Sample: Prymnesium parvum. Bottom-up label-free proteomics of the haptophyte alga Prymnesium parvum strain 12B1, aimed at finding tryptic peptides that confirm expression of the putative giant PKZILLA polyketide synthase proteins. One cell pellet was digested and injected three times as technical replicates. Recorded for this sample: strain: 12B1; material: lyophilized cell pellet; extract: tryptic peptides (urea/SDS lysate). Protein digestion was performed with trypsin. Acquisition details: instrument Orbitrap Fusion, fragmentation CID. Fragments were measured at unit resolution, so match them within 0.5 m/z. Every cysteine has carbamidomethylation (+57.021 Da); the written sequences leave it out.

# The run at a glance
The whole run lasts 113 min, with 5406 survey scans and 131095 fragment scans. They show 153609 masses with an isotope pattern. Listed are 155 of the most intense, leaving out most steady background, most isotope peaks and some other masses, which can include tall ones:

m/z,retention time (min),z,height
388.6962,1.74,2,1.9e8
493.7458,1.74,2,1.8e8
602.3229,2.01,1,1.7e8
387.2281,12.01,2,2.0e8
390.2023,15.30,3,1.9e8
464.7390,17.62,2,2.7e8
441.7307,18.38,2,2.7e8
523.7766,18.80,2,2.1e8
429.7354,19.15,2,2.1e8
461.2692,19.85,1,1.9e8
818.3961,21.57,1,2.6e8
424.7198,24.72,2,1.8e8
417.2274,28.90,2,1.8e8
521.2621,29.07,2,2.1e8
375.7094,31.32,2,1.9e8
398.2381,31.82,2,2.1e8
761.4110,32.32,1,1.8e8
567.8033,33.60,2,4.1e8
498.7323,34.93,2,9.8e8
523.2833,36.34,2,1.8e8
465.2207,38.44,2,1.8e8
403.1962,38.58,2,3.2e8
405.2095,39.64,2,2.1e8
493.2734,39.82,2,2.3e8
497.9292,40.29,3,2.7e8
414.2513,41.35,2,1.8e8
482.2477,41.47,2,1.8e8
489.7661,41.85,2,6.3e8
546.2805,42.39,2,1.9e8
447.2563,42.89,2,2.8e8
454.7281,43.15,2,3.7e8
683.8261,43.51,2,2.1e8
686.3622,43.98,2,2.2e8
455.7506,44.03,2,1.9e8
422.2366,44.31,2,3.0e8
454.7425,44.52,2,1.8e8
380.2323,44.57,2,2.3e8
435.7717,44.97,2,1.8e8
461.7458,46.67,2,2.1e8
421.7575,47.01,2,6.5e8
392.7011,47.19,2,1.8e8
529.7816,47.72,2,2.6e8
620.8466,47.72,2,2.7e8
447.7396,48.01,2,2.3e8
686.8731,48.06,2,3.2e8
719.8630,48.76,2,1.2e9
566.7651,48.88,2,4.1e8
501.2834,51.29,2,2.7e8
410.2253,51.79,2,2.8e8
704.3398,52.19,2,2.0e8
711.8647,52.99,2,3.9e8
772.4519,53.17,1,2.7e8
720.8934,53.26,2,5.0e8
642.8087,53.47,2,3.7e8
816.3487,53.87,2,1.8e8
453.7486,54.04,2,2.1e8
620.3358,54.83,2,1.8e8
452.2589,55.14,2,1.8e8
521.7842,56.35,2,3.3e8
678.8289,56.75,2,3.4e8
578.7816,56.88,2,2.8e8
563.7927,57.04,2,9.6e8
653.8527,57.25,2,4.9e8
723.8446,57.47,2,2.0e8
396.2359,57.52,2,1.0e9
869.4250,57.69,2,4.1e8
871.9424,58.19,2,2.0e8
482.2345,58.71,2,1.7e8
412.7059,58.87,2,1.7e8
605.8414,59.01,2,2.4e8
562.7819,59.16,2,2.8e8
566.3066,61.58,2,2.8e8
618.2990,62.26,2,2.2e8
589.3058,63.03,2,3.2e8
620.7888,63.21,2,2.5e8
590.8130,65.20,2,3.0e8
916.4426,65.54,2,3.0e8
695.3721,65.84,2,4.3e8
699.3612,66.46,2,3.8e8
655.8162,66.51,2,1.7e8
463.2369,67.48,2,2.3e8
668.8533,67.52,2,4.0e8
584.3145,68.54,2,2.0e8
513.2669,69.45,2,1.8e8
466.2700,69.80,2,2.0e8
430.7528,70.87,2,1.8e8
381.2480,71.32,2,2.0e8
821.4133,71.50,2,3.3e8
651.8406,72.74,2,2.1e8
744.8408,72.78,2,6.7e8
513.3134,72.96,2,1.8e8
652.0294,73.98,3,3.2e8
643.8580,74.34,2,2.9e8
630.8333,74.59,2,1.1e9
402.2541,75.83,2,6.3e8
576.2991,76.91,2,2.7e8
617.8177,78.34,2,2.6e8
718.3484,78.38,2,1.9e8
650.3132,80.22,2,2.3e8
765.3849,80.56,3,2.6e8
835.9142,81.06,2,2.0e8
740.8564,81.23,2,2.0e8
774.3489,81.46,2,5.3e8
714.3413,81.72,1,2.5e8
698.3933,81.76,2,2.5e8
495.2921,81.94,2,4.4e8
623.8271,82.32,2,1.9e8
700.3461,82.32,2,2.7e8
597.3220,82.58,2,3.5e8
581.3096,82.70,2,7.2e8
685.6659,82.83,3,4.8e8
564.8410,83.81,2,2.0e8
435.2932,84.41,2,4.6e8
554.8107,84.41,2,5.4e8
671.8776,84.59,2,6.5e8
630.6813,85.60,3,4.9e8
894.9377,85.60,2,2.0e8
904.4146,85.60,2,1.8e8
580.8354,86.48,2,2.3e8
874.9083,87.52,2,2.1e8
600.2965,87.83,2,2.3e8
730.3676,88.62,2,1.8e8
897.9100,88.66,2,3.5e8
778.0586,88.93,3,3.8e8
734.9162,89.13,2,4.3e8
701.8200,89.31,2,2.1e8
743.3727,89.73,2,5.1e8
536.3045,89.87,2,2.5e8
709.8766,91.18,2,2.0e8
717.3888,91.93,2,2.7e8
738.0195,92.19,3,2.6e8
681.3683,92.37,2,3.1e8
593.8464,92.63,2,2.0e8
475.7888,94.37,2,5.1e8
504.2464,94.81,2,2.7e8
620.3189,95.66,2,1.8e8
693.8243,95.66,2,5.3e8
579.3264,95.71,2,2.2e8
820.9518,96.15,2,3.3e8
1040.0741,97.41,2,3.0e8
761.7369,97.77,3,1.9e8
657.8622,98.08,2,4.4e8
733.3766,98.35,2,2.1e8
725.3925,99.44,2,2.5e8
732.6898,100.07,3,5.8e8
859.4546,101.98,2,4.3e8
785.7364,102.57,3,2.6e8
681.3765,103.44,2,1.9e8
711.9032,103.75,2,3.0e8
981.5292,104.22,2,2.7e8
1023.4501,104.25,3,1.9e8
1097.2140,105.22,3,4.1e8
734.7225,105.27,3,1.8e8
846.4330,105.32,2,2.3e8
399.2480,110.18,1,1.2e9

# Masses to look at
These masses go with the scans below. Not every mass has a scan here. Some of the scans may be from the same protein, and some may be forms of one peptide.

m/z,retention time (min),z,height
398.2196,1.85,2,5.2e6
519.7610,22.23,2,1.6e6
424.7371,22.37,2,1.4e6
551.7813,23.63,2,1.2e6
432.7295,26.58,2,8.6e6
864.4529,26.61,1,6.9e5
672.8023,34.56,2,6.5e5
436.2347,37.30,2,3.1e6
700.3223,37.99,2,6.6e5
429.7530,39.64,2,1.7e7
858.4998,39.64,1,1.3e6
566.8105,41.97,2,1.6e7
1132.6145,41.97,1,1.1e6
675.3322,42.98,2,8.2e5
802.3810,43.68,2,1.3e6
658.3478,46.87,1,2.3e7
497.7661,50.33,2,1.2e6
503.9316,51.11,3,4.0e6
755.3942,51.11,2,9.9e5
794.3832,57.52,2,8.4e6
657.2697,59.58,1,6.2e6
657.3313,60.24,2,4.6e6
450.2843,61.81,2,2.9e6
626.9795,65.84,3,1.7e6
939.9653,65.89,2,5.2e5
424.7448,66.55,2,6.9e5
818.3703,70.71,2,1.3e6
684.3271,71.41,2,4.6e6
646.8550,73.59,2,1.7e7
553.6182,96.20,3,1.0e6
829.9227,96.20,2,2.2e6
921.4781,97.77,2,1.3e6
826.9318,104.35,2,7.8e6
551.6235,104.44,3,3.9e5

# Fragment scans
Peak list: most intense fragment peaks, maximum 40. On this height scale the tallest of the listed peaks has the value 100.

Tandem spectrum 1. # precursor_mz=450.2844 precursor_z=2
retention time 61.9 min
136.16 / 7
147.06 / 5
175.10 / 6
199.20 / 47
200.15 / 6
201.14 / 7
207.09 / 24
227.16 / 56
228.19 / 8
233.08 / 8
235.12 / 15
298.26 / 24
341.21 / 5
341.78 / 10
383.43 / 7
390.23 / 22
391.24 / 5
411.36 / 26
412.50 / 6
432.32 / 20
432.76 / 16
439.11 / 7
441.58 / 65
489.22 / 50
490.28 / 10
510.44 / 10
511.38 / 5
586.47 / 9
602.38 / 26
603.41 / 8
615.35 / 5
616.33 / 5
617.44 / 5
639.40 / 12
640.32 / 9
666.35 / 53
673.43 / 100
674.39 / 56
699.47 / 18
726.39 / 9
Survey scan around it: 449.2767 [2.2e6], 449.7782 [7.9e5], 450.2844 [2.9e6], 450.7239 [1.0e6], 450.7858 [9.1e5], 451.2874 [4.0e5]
Fragment matches: {"y1+": 175.10, "a2+": 199.20, "b2+": 227.16, "b3+": 298.26, "y3+": 390.23, "y3+ isotope": 391.24, "b4+": 411.36, "b4+ isotope": 412.50, "prec-H2O++": 441.58, "y4+": 489.22, "y4+ isotope": 490.28, "b5+": 510.44, "y5+": 602.38, "y5+ isotope": 603.41, "y6+": 673.43, "y6+ isotope": 674.39}
Top hit: LLALVNTR
Estimated probability: 99%
From: Bestrophin homolog (AB1Y20_009990, A0AB34K5T8)

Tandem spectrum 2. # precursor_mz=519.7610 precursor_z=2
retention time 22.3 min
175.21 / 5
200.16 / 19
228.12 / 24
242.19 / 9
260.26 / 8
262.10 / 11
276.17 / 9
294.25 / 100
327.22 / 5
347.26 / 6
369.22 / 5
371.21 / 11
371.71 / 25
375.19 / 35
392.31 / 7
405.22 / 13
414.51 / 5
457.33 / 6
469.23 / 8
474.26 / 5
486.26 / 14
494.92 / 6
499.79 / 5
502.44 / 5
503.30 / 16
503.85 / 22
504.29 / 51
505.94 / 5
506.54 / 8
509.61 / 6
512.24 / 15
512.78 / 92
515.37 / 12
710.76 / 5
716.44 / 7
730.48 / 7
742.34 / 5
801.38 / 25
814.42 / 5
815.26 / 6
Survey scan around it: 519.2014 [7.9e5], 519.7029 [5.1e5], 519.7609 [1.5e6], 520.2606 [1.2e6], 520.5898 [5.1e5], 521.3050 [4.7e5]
Fragment matches: -
Top hit: none found

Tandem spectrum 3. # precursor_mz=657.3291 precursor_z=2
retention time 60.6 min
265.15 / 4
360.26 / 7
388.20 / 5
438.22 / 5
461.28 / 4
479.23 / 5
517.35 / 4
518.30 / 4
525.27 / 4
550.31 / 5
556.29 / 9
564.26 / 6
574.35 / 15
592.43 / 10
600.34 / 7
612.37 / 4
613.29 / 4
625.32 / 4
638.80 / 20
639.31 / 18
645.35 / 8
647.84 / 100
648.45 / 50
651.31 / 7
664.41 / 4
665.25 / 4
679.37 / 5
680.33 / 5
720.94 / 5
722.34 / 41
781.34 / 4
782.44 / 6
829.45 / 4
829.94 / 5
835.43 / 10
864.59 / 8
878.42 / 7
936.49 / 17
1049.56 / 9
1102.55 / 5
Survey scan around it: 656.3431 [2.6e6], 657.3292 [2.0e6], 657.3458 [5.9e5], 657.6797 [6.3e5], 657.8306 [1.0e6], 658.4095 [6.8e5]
Fragment matches: -
Top hit: not identified

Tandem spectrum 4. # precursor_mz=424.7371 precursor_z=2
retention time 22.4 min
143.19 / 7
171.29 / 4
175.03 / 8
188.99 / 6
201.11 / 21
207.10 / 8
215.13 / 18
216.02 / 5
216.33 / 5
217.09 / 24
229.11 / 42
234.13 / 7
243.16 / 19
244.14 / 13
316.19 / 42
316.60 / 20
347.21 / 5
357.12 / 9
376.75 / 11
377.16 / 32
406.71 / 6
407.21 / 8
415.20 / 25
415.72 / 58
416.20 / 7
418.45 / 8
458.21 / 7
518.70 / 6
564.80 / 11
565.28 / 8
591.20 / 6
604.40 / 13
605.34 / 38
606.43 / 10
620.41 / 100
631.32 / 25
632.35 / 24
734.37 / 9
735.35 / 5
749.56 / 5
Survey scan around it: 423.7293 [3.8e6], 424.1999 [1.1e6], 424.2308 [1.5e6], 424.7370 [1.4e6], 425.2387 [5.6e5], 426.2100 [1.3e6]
Fragment matches: {"a2+": 201.11, "y2-NH3+": 217.09, "b2+": 229.11, "y2+": 234.13, "b3+": 316.19, "y3+": 347.21, "prec-H2O++": 415.72, "y6+": 620.41, "y7+": 749.56}
Top hit: VESSVLSK
Estimated probability: 95%
From: Bromo domain-containing protein (AB1Y20_012821, A0AB34IMK1)

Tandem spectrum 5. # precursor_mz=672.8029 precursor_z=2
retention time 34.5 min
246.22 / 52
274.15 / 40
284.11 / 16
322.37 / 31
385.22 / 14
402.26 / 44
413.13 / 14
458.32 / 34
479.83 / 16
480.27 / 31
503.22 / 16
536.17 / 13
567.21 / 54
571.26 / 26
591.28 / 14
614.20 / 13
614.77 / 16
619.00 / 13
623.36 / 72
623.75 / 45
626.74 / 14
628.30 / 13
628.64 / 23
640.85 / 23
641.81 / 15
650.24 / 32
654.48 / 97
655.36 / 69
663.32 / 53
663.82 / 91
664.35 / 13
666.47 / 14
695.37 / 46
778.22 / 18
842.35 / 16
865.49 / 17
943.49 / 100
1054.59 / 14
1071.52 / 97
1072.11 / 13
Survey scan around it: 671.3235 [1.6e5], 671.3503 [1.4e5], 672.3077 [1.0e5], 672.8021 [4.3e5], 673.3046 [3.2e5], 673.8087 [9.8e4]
Fragment matches: {"a2+": 246.22, "b2+": 274.15, "y5++": 284.11, "y2+": 322.37, "b3-NH3+": 385.22, "b3+": 402.26, "y4+": 480.27, "b4+": 503.22, "y5+": 567.21, "b5+": 650.24, "prec-H2O++": 663.82, "y6+": 695.37, "b6+": 778.22, "y7+": 842.35, "b7+": 865.49, "y8+": 943.49, "y9-NH3+": 1054.59, "y9+": 1071.52}
Top hit: CIQTM(+15.99)QSGTFR
Estimated probability: 99%
From: CBS domain-containing protein (AB1Y20_004148, A0AB34J731)

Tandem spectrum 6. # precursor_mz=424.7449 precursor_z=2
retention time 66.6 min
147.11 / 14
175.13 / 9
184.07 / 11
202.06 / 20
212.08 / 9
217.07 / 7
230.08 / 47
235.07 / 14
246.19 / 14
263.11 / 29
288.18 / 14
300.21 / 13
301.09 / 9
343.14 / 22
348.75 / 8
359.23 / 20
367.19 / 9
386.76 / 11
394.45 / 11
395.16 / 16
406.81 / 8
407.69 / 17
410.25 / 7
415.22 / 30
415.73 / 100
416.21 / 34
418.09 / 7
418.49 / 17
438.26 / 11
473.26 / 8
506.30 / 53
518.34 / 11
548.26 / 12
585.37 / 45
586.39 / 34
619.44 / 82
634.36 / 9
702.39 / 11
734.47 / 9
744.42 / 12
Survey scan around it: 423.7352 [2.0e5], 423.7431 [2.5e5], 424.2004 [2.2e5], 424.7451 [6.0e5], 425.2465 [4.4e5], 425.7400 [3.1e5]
Fragment matches: {"y1+": 147.11, "a2+": 202.06, "b2-H2O+": 212.08, "b2+": 230.08, "y2+": 246.19, "b3+": 343.14, "y3+": 359.23, "prec-H2O++": 415.73, "b4-NH3+": 473.26, "y4+": 506.30, "b5-H2O+": 585.37, "y5+": 619.44, "b6+": 702.39, "y6+": 734.47}
Top hit: NDIFIVK
Estimated probability: 99%
From: Intraflagellar transport protein 122 homolog (AB1Y20_010075, A0AB34K646)

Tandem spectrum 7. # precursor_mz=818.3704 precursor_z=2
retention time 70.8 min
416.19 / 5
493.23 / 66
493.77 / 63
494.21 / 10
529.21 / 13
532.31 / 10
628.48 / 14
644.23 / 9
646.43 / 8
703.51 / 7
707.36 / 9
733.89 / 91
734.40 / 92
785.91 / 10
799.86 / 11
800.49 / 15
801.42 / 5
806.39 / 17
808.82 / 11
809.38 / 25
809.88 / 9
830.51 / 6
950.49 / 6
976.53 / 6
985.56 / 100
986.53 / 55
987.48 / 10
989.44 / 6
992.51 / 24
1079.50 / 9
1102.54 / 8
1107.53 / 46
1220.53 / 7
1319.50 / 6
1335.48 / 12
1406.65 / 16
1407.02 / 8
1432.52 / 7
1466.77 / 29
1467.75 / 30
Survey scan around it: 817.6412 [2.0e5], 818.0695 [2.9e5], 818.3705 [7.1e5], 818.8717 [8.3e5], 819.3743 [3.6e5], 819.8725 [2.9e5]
Fragment matches: {"b4+": 416.19, "b5+": 529.21, "y5+": 532.31, "b6+": 644.23, "y6+": 646.43, "y7+": 806.39, "prec-H2O++": 809.38, "b7+": 830.51, "y8+": 992.51, "y9+": 1107.53, "y10+": 1220.53, "b11+": 1319.50, "y11+": 1335.48, "y12+": 1406.65, "b12+": 1432.52}
Top hit: TQADIDWCNSQLGK
Estimated probability: 99%
From: Bromo domain-containing protein (AB1Y20_012821, A0AB34IMK1)

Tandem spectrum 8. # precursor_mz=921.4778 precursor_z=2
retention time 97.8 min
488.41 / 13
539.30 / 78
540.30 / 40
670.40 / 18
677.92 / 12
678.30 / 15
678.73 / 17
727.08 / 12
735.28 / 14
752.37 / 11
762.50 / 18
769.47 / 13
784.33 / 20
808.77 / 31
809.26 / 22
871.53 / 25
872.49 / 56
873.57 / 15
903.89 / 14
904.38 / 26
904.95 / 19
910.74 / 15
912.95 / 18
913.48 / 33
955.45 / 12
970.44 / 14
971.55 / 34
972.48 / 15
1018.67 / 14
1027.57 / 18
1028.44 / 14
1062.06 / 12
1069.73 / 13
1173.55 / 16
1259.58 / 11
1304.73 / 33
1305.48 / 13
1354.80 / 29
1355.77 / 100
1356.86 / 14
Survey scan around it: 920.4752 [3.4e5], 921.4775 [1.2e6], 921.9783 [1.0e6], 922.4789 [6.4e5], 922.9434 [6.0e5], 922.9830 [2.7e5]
Fragment matches: {"b4+": 488.41, "y5+": 539.30, "y6+": 670.40, "y13++": 677.92, "y7+": 784.33, "y15++": 808.77, "y8+": 871.53, "b8+": 872.49, "b8+ isotope": 873.57, "y9+": 970.44, "b9+": 971.55, "b9+ isotope": 972.48, "y10+": 1027.57, "y10+ isotope": 1028.44, "y13+": 1354.80}
Top hit: IIFNPETGVSNMPGPLR
Estimated probability: 99%
From: Bromo domain-containing protein (AB1Y20_012821, A0AB34IMK1)

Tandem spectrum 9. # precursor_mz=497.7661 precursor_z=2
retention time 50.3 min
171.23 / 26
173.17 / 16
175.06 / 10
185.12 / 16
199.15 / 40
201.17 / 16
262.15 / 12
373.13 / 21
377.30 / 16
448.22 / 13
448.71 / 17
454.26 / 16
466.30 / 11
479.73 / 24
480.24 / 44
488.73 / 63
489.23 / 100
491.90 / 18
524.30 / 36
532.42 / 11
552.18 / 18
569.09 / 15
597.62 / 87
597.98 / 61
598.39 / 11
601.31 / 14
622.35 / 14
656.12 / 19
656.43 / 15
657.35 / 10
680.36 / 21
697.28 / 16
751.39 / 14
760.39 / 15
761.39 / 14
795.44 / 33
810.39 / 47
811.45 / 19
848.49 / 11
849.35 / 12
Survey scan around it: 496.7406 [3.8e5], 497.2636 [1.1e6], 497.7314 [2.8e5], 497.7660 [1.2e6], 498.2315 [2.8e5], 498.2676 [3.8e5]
Fragment matches: {"y1+": 175.06, "b2+": 185.12, "y2+": 262.15, "b4+": 373.13, "y4+": 480.24, "prec-H2O++": 489.23, "y6+": 622.35, "y8+": 810.39, "y8+ isotope": 811.45}
Top hit: ALSTAAFASR
Estimated probability: 98%
From: Guanylate cyclase domain-containing protein (AB1Y20_020631, A0AB34JYN3)

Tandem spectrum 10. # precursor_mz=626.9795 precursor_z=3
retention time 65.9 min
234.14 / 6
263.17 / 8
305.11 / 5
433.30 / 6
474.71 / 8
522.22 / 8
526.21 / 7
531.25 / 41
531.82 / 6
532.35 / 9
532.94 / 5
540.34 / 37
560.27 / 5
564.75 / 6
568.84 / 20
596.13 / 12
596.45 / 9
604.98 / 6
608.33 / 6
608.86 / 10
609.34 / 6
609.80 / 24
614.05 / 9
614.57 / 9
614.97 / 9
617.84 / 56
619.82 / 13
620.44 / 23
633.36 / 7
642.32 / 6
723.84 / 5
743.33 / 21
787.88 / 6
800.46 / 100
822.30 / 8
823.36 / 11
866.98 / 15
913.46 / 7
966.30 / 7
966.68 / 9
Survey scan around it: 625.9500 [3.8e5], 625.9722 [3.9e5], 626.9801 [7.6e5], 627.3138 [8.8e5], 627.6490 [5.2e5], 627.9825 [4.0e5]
Fragment matches: {"y2+": 234.14, "y3+": 305.11, "y4+": 433.30, "b9-H2O++": 474.71, "b10-H2O++": 531.25, "b10++": 540.34, "b11++": 568.84, "y5+": 596.13, "b5+": 620.44, "b12-H2O++": 633.36, "b12++": 642.32, "b13++": 723.84, "y6+": 743.33, "b14++": 787.88, "y7+": 800.46, "b7+": 822.30, "b15++": 823.36, "b16++": 866.98, "y8+": 913.46, "b9+": 966.68}
Top hit: IHQQLSDGSLGFYQASK
Estimated probability: 99%
From: Bestrophin homolog (AB1Y20_009990, A0AB34K5T8)

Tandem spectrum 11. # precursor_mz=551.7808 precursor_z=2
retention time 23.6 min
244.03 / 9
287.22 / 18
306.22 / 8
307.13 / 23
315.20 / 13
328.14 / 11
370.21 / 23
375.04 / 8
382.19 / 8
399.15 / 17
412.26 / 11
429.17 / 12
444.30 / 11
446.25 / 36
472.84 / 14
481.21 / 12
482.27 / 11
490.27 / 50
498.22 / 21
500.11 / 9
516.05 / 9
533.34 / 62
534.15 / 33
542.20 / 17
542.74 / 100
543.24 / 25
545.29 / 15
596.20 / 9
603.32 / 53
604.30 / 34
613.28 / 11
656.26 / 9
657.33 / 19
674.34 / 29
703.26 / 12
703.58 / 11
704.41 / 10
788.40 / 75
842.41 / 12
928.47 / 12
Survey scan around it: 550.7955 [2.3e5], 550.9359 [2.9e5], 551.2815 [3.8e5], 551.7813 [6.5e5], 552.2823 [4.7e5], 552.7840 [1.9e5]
Fragment matches: {"a4+": 287.22, "b4+": 315.20, "b5-NH3+": 412.26, "b5+": 429.17, "y8++": 444.30, "y9++": 472.84, "y4+": 490.27, "b6+": 500.11, "prec-H2O++": 542.74, "y5+": 603.32, "b7+": 613.28, "y6-NH3+": 657.33, "y6+": 674.34, "y7+": 788.40, "b10+": 928.47}
Top hit: ASGVNALNNSR
Estimated probability: 99%
From: Uncharacterized protein (AB1Y20_009745, A0AB34K2W7)

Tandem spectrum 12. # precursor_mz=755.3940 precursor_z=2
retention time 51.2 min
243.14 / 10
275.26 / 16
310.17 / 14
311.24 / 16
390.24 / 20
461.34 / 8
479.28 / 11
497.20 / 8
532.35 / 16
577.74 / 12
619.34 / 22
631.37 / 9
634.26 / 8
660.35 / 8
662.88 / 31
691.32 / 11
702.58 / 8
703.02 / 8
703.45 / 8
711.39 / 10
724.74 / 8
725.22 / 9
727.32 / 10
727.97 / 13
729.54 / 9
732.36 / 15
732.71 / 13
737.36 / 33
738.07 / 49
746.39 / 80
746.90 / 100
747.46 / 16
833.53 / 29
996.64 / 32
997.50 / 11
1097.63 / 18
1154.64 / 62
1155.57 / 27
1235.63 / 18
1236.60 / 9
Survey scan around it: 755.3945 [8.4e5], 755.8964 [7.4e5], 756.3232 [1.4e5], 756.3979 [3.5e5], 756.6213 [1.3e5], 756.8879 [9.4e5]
Fragment matches: {"b3+": 243.14, "y2+": 275.26, "y3+": 390.24, "y4+": 461.34, "b6-NH3+": 497.20, "y5+": 532.35, "y6+": 619.34, "y12++": 634.26, "b7-NH3+": 660.35, "y13++": 662.88, "y7+": 732.36, "prec-H2O++": 746.39, "y8+": 833.53, "y9+": 996.64, "y9+ isotope": 997.50, "y10+": 1097.63, "y11+": 1154.64, "y11+ isotope": 1155.57, "b13+": 1235.63, "b13+ isotope": 1236.60}
Top hit: ANGLGTYTLSAADKK
Estimated probability: 99%
From: Uncharacterized protein (AB1Y20_015426, A0AB34JYC4)

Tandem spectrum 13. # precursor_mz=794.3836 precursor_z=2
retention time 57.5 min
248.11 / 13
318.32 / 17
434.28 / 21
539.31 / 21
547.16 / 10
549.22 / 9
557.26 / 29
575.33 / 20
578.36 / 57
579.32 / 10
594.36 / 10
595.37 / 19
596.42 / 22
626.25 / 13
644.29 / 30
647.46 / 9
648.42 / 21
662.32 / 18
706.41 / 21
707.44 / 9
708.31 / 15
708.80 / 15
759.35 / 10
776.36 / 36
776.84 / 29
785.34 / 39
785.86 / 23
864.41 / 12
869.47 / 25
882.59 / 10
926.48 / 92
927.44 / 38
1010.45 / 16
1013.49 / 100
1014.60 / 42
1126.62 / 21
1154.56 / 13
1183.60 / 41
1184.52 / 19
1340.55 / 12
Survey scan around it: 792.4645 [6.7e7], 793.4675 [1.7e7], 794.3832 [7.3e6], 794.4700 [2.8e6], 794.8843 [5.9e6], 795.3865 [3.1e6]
Fragment matches: {"y2+": 248.11, "y4+": 434.28, "b6-H2O+": 557.26, "b6+": 575.33, "y6+": 578.36, "y6+ isotope": 579.32, "b7-H2O+": 644.29, "b7+": 662.32, "y7+": 706.41, "y7+ isotope": 707.44, "y14++": 708.31, "y15++": 759.35, "prec-H2O++": 785.34, "b9-H2O+": 864.41, "y8+": 869.47, "y9+": 926.48, "y9+ isotope": 927.44, "b10+": 1010.45, "y10+": 1013.49, "y10+ isotope": 1014.60, "y11+": 1126.62, "b12+": 1154.56, "y12+": 1183.60, "y12+ isotope": 1184.52, "b14+": 1340.55}
Top hit: ATTMGLSGYQGSSVTK
Estimated probability: 99%
From: Uncharacterized protein (AB1Y20_007093, A0AB34J277)

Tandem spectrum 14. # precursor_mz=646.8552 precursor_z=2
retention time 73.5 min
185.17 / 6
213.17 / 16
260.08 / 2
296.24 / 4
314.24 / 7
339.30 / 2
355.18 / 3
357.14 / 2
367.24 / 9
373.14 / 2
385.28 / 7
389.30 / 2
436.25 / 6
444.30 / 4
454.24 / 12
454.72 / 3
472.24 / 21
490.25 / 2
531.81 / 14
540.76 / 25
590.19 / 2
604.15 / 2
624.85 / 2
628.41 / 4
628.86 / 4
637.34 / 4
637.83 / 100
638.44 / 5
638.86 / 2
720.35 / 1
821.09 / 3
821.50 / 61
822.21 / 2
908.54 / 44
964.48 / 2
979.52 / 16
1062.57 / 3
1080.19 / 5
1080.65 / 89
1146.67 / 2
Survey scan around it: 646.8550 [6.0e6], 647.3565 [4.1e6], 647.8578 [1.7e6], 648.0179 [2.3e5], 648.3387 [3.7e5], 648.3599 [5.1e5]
Fragment matches: {"a2+": 185.17, "b2+": 213.17, "b3-H2O+": 296.24, "b3+": 314.24, "a4+": 357.14, "b4-H2O+": 367.24, "b4+": 385.28, "y3+": 389.30, "a5+": 444.30, "b5-H2O+": 454.24, "y8++": 454.72, "b5+": 472.24, "y10-H2O++": 531.81, "y10++": 540.76, "a7+": 628.41, "y5+": 637.34, "prec-H2O++": 637.83, "y7+": 821.50, "y8+": 908.54, "y9+": 979.52, "y10-H2O+": 1062.57, "y10+": 1080.65, "b11+": 1146.67}
Top hit: LVTASPSFTLEK
Estimated probability: 99%
From: CBS domain-containing protein (AB1Y20_004148, A0AB34J731)

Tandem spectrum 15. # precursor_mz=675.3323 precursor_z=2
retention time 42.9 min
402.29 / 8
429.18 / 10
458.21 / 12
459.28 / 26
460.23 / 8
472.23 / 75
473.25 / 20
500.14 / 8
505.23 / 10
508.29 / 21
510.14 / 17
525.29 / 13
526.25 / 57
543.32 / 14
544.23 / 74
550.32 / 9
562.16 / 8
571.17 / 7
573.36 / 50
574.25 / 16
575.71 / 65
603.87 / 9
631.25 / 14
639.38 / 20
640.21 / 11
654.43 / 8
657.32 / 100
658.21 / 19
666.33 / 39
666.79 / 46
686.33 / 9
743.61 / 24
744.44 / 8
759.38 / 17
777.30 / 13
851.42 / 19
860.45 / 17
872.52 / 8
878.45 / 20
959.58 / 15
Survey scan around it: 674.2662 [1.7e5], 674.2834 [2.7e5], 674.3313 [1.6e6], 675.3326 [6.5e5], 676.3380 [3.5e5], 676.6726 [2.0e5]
Fragment matches: {"y4+": 472.23, "y4+ isotope": 473.25, "y5+": 573.36, "y5+ isotope": 574.25, "y6-H2O+": 654.43, "prec-H2O++": 666.79, "y7+": 743.61, "y7+ isotope": 744.44, "b8-H2O+": 759.38, "b8+": 777.30, "b9-H2O+": 860.45, "y8+": 872.52, "b9+": 878.45, "y9+": 959.58}
Top hit: MTSASEAVTPEVK
Estimated probability: 85%
From: Uncharacterized protein (AB1Y20_009745, A0AB34K2W7)

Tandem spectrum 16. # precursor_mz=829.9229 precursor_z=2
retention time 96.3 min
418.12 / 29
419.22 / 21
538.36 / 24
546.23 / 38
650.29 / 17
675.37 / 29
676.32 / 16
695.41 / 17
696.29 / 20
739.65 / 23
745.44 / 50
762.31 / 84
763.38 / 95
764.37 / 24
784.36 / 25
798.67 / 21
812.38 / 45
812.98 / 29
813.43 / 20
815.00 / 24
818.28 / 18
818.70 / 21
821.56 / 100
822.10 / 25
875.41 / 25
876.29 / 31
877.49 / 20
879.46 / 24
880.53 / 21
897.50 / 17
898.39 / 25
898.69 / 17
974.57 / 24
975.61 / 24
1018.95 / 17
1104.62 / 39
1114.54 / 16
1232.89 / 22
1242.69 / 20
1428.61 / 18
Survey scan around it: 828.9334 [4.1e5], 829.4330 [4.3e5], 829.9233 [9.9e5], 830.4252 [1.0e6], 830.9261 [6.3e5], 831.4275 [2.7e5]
Fragment matches: {"y3+": 418.12, "b7-H2O+": 538.36, "y4+": 546.23, "y5+": 675.37, "y5+ isotope": 676.32, "y13++": 695.41, "y6+": 762.31, "b9+": 784.36, "y7+": 875.41, "b10-H2O+": 879.46, "b10+": 897.50, "y8+": 974.57}
Top hit: GIVGTGAEVLSEQWGR
Estimated probability: 90%
From: Bestrophin homolog (AB1Y20_009990, A0AB34K5T8)

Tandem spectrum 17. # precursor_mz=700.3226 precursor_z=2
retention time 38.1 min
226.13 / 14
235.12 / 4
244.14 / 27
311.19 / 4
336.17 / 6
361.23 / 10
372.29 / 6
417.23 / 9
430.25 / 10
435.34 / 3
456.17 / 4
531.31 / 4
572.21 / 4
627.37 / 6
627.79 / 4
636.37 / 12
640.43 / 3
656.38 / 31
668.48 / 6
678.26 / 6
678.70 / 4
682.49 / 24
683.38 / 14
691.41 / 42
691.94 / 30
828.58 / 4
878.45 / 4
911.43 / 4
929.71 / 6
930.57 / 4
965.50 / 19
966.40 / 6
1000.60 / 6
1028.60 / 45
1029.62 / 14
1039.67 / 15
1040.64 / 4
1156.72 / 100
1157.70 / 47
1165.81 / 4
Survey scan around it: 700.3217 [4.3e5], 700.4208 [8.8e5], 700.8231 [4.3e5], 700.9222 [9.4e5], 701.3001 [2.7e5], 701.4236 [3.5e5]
Fragment matches: {"b2+": 235.12, "y2-H2O+": 244.14, "b3+": 336.17, "b4-H2O+": 417.23, "y4+": 430.25, "b4+": 435.34, "y5+": 531.31, "y6+": 678.26, "prec-H2O++": 691.41, "y8+": 878.45, "y9+": 965.50, "y9+ isotope": 966.40}
Top hit: SM(+15.99)TVSSIM(+15.99)TPADK
Estimated probability: 99%
From: CBS domain-containing protein (AB1Y20_004148, A0AB34J731)

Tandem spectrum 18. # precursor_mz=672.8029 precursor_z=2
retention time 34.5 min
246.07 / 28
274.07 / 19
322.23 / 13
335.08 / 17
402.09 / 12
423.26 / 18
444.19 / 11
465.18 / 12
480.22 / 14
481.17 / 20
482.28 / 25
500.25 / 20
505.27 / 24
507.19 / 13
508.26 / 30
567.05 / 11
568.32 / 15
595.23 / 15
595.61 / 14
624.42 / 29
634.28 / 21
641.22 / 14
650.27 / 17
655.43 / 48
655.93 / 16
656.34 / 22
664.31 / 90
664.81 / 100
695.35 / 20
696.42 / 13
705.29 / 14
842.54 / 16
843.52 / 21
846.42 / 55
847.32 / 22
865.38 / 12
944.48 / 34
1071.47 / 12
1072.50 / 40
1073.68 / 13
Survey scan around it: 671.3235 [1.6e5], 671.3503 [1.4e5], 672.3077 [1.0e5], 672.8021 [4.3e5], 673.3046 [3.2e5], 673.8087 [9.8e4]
The same precursor as scan 5 and at about the same time. Shared peaks include scan 5's b3+, b5+, b7+, y2+, y4+, y6+, y7+ and y9+.
Fragment matches: {"a2+": 246.07, "b2+": 274.07, "y2+": 322.23, "b3+": 402.09, "y3+": 423.26, "y4+": 480.22, "b5+": 650.27, "y6+": 695.35, "y7+": 842.54, "b7+": 865.38, "y9+": 1071.47}
Top hit: CIQTM(+15.99)QSGTFR
Estimated probability: 99%
From: CBS domain-containing protein (AB1Y20_004148, A0AB34J731)

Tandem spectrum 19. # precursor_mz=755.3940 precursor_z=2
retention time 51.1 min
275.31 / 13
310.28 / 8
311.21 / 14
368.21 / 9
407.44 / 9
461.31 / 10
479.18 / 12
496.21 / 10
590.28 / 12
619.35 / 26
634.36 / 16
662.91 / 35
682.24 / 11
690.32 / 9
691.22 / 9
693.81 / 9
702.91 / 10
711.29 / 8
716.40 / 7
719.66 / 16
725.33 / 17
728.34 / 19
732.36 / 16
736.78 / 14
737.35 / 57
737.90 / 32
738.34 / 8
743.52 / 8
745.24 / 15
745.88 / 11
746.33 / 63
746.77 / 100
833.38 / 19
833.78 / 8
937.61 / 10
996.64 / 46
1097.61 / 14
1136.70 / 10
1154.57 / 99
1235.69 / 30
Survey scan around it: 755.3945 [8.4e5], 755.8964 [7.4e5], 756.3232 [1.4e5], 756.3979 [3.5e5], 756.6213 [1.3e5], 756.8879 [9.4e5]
Same precursor as scan 12 and at about the same time. Recurring here: scan 12's y6+, y7+, y8+, y9+, y10+, y11+, y12++ and y13++.
Fragment matches: {"y2+": 275.31, "y4+": 461.31, "b6-H2O+": 496.21, "y6+": 619.35, "y12++": 634.36, "y13++": 662.91, "y7+": 732.36, "prec-H2O++": 746.77, "y8+": 833.38, "y9+": 996.64, "y10+": 1097.61, "y11-H2O+": 1136.70, "y11+": 1154.57, "b13+": 1235.69}
Top hit: ANGLGTYTLSAADKK
Estimated probability: 99%
From: Uncharacterized protein (AB1Y20_015426, A0AB34JYC4)

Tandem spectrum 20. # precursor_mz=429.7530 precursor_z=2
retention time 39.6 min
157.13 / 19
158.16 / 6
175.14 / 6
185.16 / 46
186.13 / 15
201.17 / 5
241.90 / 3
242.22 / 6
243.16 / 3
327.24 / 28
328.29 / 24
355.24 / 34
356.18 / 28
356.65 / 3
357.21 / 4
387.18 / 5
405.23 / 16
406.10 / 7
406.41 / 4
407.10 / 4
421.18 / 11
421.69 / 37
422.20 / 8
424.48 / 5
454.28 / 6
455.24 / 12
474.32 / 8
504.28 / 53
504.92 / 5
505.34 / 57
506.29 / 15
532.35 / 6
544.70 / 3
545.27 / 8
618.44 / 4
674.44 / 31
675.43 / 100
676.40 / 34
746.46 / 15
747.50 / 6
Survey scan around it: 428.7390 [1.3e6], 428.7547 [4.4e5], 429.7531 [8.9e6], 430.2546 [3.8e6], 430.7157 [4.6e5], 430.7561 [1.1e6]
Fragment matches: {"a2+ or y1-H2O+": 157.13, "y1+": 175.14, "b2+": 185.16, "b3+": 242.22, "a4+": 327.24, "b4+": 355.24, "y3-H2O+": 387.18, "y3+": 405.23, "prec-NH3++": 421.69, "b5+": 454.28, "y4+": 504.28, "y6+": 674.44}
Top hit: IAGIVTER
Estimated probability: 99%
From: CBS domain-containing protein (AB1Y20_004148, A0AB34J731)

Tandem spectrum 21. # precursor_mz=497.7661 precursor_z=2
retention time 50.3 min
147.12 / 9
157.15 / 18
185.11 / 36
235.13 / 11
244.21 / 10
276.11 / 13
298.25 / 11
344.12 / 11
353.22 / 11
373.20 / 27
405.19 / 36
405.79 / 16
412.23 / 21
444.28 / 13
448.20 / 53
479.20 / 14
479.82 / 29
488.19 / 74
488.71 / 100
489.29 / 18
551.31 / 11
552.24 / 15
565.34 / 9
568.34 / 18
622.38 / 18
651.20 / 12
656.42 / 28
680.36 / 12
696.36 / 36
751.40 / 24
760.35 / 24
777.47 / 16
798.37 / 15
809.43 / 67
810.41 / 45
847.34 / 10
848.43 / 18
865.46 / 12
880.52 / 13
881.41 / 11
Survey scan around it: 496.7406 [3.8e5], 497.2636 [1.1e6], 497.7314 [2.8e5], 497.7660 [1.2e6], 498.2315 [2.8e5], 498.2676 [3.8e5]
Fragment matches: {"y1+": 147.12, "a2+": 157.15, "b2+": 185.11, "y2+": 276.11, "b3+": 298.25, "y6++": 405.19, "prec-H2O++": 488.71, "y4-NH3+": 551.31, "y4+": 568.34, "y5+": 696.36, "y6+": 809.43, "y6+ isotope": 810.41, "b7+": 847.34, "y7+": 880.52}
Top hit: LAIQEYEK with an M+1 precursor
Estimated probability: 90%

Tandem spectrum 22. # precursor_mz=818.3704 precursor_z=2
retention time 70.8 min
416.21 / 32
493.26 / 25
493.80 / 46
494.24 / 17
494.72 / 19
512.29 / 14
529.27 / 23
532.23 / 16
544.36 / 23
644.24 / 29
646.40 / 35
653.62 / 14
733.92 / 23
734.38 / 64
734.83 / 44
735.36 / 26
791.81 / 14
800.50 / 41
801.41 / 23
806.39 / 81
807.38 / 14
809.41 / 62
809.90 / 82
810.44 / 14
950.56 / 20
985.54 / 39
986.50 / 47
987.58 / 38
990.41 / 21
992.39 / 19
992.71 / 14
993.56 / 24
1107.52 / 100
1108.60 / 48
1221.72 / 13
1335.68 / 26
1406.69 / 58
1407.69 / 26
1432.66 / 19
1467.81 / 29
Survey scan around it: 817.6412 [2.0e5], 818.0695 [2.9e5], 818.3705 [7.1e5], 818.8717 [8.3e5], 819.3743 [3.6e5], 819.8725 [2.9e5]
The same precursor as scan 7 and at about the same time. Shared peaks include scan 7's b12+, y5+, y6+, y7+, y8+, y9+, y11+ and y12+.
Fragment matches: {"b4+": 416.21, "b5-NH3+": 512.29, "b5+": 529.27, "y5+": 532.23, "b6+": 644.24, "y6+": 646.40, "y7+": 806.39, "y7+ isotope": 807.38, "prec-H2O++": 809.41, "b8+": 990.41, "y8+": 992.39, "y9+": 1107.52, "y9+ isotope": 1108.60, "y11+": 1335.68, "y12+": 1406.69, "y12+ isotope": 1407.69, "b12+": 1432.66}
Top hit: TQADIDWCNSQLGK
Estimated probability: 99%
From: Bromo domain-containing protein (AB1Y20_012821, A0AB34IMK1)

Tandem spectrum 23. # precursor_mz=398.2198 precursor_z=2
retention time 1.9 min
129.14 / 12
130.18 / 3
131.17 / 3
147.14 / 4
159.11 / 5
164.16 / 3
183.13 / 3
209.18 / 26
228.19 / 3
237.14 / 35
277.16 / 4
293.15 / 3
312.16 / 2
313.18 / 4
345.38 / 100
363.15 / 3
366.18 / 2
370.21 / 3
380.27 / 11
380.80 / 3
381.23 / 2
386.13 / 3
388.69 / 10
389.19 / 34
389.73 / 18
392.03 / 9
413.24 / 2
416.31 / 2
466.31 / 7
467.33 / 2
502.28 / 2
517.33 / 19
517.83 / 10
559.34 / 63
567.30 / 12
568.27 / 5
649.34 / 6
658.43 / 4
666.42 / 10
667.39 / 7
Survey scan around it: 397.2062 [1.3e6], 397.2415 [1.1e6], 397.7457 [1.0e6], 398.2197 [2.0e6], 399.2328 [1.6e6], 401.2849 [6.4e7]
Fragment matches: {"y1-H2O+": 129.14, "y1+": 147.14, "a2+": 209.18, "b2+": 237.14, "y3+": 363.15, "prec-H2O++": 389.19, "b5-NH3+": 517.33, "y5+": 559.34, "b6+": 649.34, "y6+": 658.43}
Top hit: HVPVTDK
Estimated probability: 98%
From: CBS domain-containing protein (AB1Y20_004148, A0AB34J731)

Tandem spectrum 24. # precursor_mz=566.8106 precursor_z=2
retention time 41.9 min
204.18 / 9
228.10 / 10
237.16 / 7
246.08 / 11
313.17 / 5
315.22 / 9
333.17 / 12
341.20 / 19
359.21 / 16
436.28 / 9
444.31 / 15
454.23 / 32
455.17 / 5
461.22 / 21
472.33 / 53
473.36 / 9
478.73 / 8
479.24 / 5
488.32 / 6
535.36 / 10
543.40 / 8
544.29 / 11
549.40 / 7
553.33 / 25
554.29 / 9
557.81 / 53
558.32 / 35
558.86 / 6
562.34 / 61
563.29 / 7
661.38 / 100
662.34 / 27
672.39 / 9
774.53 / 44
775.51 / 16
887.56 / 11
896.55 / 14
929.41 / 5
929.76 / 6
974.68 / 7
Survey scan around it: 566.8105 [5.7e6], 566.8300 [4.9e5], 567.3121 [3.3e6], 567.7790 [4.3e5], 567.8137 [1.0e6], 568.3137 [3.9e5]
Fragment matches: {"y2+": 204.18, "b3-H2O+": 228.10, "b3+": 246.08, "y3-H2O+": 315.22, "y3+": 333.17, "b4-H2O+": 341.20, "b4+": 359.21, "b5-H2O+": 454.23, "b5-H2O+ isotope": 455.17, "y4+": 461.22, "b5+": 472.33, "b5+ isotope": 473.36, "y9-H2O++": 478.73, "a6+": 543.40, "y5-H2O+": 544.29, "b6-H2O+": 553.33, "b6-H2O+ isotope": 554.29, "prec-H2O++": 557.81, "y5+": 562.34, "y5+ isotope": 563.29, "y6+": 661.38, "y6+ isotope": 662.34, "b7+": 672.39, "y7+": 774.53, "y7+ isotope": 775.51, "y8+": 887.56, "b9+": 929.41, "y9+": 974.68}
Top hit: TGSLLVTQEGK
Estimated probability: 99%
From: CBS domain-containing protein (AB1Y20_004148, A0AB34J731)

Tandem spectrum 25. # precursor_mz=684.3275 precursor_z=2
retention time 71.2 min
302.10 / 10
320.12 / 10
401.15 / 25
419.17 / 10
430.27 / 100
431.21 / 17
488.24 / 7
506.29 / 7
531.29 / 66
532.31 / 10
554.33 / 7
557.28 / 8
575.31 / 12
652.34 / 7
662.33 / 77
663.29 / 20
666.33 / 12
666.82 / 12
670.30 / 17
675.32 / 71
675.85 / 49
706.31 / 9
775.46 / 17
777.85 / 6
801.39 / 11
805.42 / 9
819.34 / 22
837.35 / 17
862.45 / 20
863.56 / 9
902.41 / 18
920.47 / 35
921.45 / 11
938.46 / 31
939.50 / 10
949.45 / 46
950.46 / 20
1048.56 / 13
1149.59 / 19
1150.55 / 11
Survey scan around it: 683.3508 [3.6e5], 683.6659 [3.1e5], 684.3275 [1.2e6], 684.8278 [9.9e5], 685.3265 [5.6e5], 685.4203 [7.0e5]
Fragment matches: {"b3-H2O+": 302.10, "b3+": 320.12, "b4-H2O+": 401.15, "b4+": 419.17, "y4+": 430.27, "y4+ isotope": 431.21, "b5-H2O+": 488.24, "b5+": 506.29, "y5+": 531.29, "y5+ isotope": 532.31, "b6-H2O+ or y11++": 575.31, "y6+": 662.33, "y6+ isotope": 663.29, "prec-H2O++": 675.32, "b7+": 706.31, "y7+": 775.46, "b8-H2O+": 819.34, "b8+": 837.35, "y8+": 862.45, "y8+ isotope": 863.56, "b9-H2O+": 920.47, "b9-H2O+ isotope": 921.45, "b9+": 938.46, "b9+ isotope": 939.50, "y9+": 949.45, "y9+ isotope": 950.46, "y10+": 1048.56, "y11+": 1149.59, "y11+ isotope": 1150.55}
Top hit: SMTVSSIMTPADK
Estimated probability: 99%
From: CBS domain-containing protein (AB1Y20_004148, A0AB34J731)

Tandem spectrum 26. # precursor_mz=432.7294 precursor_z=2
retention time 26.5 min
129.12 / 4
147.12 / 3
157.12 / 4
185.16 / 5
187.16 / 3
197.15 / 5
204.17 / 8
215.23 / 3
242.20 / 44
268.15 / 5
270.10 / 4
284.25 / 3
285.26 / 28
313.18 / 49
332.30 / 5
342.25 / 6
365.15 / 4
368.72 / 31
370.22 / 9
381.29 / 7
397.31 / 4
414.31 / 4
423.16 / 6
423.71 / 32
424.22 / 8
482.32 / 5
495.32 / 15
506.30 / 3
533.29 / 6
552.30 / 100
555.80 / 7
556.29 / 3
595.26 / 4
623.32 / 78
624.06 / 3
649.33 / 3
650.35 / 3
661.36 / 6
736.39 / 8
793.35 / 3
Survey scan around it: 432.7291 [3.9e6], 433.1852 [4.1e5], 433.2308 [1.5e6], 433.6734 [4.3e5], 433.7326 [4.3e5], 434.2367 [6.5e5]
Fragment matches: {"y1+": 147.12, "y2-NH3+": 187.16, "y2+": 204.17, "b3+": 242.20, "a4+": 285.26, "b4+": 313.18, "y3+": 332.30, "a5+": 342.25, "y7++": 368.72, "b5+": 370.22, "y8++": 397.31, "prec-H2O++": 423.71, "y4+": 495.32, "b6+": 533.29, "y5+": 552.30, "y6+": 623.32, "b7+": 661.36, "y7+": 736.39, "y8+": 793.35}
Top hit: AGLAGYQGK
Estimated probability: 99%
From: Uncharacterized protein (AB1Y20_007093, A0AB34J277)

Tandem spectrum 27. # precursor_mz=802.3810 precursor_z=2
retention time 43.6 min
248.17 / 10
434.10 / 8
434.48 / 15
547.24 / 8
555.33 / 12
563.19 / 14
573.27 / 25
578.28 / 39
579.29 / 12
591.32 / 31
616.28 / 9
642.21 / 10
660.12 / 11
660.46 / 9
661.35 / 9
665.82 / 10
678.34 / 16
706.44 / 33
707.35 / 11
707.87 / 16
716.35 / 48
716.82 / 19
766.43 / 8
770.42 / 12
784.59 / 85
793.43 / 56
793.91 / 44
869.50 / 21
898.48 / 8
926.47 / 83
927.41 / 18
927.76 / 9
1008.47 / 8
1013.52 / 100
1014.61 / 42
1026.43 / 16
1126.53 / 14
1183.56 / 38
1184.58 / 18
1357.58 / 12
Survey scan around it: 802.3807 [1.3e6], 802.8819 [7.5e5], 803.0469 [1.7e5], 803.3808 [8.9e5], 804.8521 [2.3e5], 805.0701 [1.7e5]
Relative to scan 13, the neutral mass is about 15.99 Da heavier. The peaks in common include that scan's y2+, y6+, y7+, y8+, y9+, y10+, y11+ and y12+. Shifted by that mass, divided by the ion's charge: scan 13's b6+ to 591.32, b7+ to 678.34, b10+ to 1026.43, y14++ to 716.35.
Fragment matches: {"y2+": 248.17, "b6-H2O+": 573.27, "y6+": 578.28, "y6+ isotope": 579.29, "b6+": 591.32, "b7-H2O+": 660.46, "y13++": 665.82, "b7+": 678.34, "y7+": 706.44, "y7+ isotope": 707.35, "y14++": 716.35, "prec-H2O++": 793.43, "y8+": 869.50, "b9+": 898.48, "y9+": 926.47, "y9+ isotope": 927.41, "b10-H2O+": 1008.47, "y10+": 1013.52, "y10+ isotope": 1014.61, "b10+": 1026.43, "y11+": 1126.53, "y12+": 1183.56, "y12+ isotope": 1184.58}
Top hit: ATTM(+15.99)GLSGYQGSSVTK
Estimated probability: 99%
From: Uncharacterized protein (AB1Y20_007093, A0AB34J277)

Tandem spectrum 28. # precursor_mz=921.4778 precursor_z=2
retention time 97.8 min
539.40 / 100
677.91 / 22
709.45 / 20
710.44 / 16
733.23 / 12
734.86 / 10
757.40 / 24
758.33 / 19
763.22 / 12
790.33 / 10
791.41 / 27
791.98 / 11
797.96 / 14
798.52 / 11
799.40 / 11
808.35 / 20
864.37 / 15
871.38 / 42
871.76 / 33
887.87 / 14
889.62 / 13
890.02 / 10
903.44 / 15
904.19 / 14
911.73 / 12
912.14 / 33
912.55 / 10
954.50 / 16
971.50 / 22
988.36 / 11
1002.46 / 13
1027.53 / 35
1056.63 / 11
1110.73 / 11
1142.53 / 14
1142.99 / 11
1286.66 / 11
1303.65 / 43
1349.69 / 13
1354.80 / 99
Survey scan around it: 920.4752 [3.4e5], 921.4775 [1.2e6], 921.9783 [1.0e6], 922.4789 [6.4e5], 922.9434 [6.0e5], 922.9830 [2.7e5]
Same precursor as scan 8 and at about the same time. Shared peaks include scan 8's b9+, y5+, y8+, y10+, y13+, y13++ and y15++.
Fragment matches: {"y5+": 539.40, "y13++": 677.91, "y14++": 734.86, "b7-NH3+": 798.52, "y15++": 808.35, "y8+": 871.38, "prec-H2O++": 912.14, "b9-NH3+": 954.50, "b9+": 971.50, "y10+": 1027.53, "b12-NH3+": 1286.66, "b12+": 1303.65, "y13+": 1354.80}
Top hit: IIFNPETGVSNMPGPLR
Estimated probability: 90%
From: Bromo domain-containing protein (AB1Y20_012821, A0AB34IMK1)

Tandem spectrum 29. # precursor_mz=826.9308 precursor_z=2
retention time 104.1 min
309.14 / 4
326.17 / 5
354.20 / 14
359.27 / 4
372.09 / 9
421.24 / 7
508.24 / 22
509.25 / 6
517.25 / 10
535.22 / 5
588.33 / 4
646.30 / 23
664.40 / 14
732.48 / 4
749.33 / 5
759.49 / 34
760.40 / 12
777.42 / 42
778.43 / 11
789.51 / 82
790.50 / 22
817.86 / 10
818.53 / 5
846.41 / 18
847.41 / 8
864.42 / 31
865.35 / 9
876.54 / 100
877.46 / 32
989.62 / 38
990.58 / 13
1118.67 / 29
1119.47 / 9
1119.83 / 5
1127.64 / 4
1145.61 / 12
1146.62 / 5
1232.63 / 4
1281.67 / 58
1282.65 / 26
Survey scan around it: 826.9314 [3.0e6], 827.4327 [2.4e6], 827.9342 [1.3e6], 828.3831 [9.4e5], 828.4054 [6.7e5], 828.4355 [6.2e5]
Fragment matches: {"b5-H2O+": 354.20, "b5+": 372.09, "y3+": 421.24, "y4+": 508.24, "y4+ isotope": 509.25, "b6-H2O+": 517.25, "b6+": 535.22, "b7-H2O+": 646.30, "b7+": 664.40, "y13-H2O++": 732.48, "a8+": 749.33, "b8-H2O+": 759.49, "b8-H2O+ isotope": 760.40, "b8+": 777.42, "b8+ isotope": 778.43, "y7+": 789.51, "y7+ isotope": 790.50, "prec-H2O++": 817.86, "b9-H2O+": 846.41, "b9-H2O+ isotope": 847.41, "b9+": 864.42, "b9+ isotope": 865.35, "y8+": 876.54, "y8+ isotope": 877.46, "y9+": 989.62, "y9+ isotope": 990.58, "y10+": 1118.67, "y10+ isotope": 1119.47, "b12-H2O+": 1127.64, "b12+": 1145.61, "b12+ isotope": 1146.62, "b13+": 1232.63, "y11+": 1281.67, "y11+ isotope": 1282.65}
Top hit: GGGTVYEISPALSVFR
Estimated probability: 90%
From: CBS domain-containing protein (AB1Y20_004148, A0AB34J731)

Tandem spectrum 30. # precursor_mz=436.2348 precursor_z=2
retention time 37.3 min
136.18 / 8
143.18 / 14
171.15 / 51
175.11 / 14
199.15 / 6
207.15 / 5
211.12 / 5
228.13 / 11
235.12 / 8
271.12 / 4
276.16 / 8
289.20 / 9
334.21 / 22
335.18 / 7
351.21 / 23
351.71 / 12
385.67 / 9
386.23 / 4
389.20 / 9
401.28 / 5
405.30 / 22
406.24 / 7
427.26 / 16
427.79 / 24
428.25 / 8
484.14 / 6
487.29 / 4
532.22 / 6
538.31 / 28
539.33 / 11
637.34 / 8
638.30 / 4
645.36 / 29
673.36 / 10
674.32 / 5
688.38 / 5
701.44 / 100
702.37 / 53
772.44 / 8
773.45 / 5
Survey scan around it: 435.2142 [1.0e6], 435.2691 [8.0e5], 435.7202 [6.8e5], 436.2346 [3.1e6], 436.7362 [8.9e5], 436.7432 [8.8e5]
Fragment matches: {"Y immonium": 136.18, "a2+": 143.18, "b2+": 171.15, "y1+": 175.11, "y2+": 276.16, "b3+": 334.21, "y5++": 351.21, "a4+": 405.30, "prec-H2O++": 427.26, "y4+": 538.31, "y4+ isotope": 539.33, "y5+": 701.44, "y5+ isotope": 702.37, "y6+": 772.44, "y6+ isotope": 773.45}
Top hit: VAYVYTR
Estimated probability: 75%
From: Bestrophin homolog (AB1Y20_009990, A0AB34K5T8), if the peptide is right

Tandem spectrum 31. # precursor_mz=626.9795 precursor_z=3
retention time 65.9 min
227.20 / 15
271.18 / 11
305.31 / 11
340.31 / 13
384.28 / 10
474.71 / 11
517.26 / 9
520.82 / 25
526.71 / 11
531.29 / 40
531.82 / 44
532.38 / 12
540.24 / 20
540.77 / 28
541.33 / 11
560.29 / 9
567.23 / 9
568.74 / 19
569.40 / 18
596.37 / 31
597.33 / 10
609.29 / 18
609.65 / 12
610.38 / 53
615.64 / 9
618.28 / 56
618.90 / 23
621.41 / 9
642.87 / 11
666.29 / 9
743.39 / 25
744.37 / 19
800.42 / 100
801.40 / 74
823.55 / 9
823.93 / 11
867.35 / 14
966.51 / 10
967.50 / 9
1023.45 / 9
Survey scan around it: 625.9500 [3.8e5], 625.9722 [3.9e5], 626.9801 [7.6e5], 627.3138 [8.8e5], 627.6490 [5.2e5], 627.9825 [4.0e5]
The same precursor as scan 10 and at about the same time. Recurring here: scan 10's b10++, b11++, b15++, b16++, y3+, y5+, y6+ and y7+.
Fragment matches: {"y3+": 305.31, "b9-H2O++": 474.71, "b10-H2O++": 531.29, "b10++": 540.77, "b11++": 568.74, "y5+": 596.37, "y5+ isotope": 597.33, "y6+": 743.39, "y7+": 800.42, "b15++": 823.55, "b16++": 867.35, "b9+": 966.51}
Top hit: IHQQLSDGSLGFYQASK
Estimated probability: 90%
From: Bestrophin homolog (AB1Y20_009990, A0AB34K5T8)

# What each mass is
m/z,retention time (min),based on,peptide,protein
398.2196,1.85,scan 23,HVPVTDK,CBS domain-containing protein (A0AB34J731)
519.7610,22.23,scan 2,unlabelled,-
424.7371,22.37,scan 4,VESSVLSK,Bromo domain-containing protein (A0AB34IMK1)
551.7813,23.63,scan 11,ASGVNALNNSR,Uncharacterized protein (A0AB34K2W7)
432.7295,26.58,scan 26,AGLAGYQGK,Uncharacterized protein (A0AB34J277)
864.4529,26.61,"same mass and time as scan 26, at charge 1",AGLAGYQGK,Uncharacterized protein (A0AB34J277)
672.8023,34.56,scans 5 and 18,CIQTM(+15.99)QSGTFR,CBS domain-containing protein (A0AB34J731)
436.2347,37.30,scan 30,VAYVYTR (uncertain),"Bestrophin homolog (A0AB34K5T8), if the peptide is right"
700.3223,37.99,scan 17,SM(+15.99)TVSSIM(+15.99)TPADK,CBS domain-containing protein (A0AB34J731)
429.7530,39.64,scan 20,IAGIVTER,CBS domain-containing protein (A0AB34J731)
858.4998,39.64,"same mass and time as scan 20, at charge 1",IAGIVTER,CBS domain-containing protein (A0AB34J731)
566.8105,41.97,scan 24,TGSLLVTQEGK,CBS domain-containing protein (A0AB34J731)
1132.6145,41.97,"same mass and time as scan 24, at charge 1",TGSLLVTQEGK,CBS domain-containing protein (A0AB34J731)
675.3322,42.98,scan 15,MTSASEAVTPEVK,Uncharacterized protein (A0AB34K2W7)
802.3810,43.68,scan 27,ATTM(+15.99)GLSGYQGSSVTK,Uncharacterized protein (A0AB34J277)
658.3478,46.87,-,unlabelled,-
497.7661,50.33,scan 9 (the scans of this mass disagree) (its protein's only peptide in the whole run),ALSTAAFASR,Guanylate cyclase domain-containing protein (A0AB34JYN3) (rests on one peptide)
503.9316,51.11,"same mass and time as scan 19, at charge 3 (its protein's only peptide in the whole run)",ANGLGTYTLSAADKK,Uncharacterized protein (A0AB34JYC4) (rests on one peptide)
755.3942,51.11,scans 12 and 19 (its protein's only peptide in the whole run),ANGLGTYTLSAADKK,Uncharacterized protein (A0AB34JYC4) (rests on one peptide)
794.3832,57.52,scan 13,ATTMGLSGYQGSSVTK,Uncharacterized protein (A0AB34J277)
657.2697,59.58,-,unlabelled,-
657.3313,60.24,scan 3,unlabelled,-
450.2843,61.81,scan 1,LLALVNTR,Bestrophin homolog (A0AB34K5T8)
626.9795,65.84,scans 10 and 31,IHQQLSDGSLGFYQASK,Bestrophin homolog (A0AB34K5T8)
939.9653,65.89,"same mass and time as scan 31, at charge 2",IHQQLSDGSLGFYQASK,Bestrophin homolog (A0AB34K5T8)
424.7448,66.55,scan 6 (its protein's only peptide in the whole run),NDIFIVK,Intraflagellar transport protein 122 homolog (A0AB34K646) (rests on one peptide)
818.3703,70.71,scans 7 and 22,TQADIDWCNSQLGK,Bromo domain-containing protein (A0AB34IMK1)
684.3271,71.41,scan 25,SMTVSSIMTPADK,CBS domain-containing protein (A0AB34J731)
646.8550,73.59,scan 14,LVTASPSFTLEK,CBS domain-containing protein (A0AB34J731)
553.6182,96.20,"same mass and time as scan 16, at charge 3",GIVGTGAEVLSEQWGR,Bestrophin homolog (A0AB34K5T8)
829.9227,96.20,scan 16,GIVGTGAEVLSEQWGR,Bestrophin homolog (A0AB34K5T8)
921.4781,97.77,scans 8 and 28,IIFNPETGVSNMPGPLR,Bromo domain-containing protein (A0AB34IMK1)
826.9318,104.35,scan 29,GGGTVYEISPALSVFR,CBS domain-containing protein (A0AB34J731)
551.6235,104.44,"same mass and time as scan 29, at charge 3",GGGTVYEISPALSVFR,CBS domain-containing protein (A0AB34J731)

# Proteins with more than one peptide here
- Scans 1, 10, 16 and 31: 3 peptides of Bestrophin homolog (AB1Y20_009990, A0AB34K5T8). These scans cover residues 271-278, 294-310 and 427-442 of its 511 residues. Scan 30 may belong here too.
- Scans 4, 7, 8, 22 and 28: 3 peptides of Bromo domain-containing protein (AB1Y20_012821, A0AB34IMK1). These scans cover residues 145-161, 397-404 and 440-453 of its 586 residues.
- Scans 5, 14, 17, 18, 20, 23, 24, 25 and 29: 7 peptides of CBS domain-containing protein (AB1Y20_004148, A0AB34J731). These scans cover residues 45-60, 70-88, 103-138 and 278-284 of its 303 residues.
- Scans 11 and 15: 2 peptides of Uncharacterized protein (AB1Y20_009745, A0AB34K2W7). These scans cover residues 13-25 and 333-343 of its 374 residues.
- Scans 13, 26 and 27: 2 peptides of Uncharacterized protein (AB1Y20_007093, A0AB34J277). These scans cover residues 37-52 and 84-92 of its 97 residues.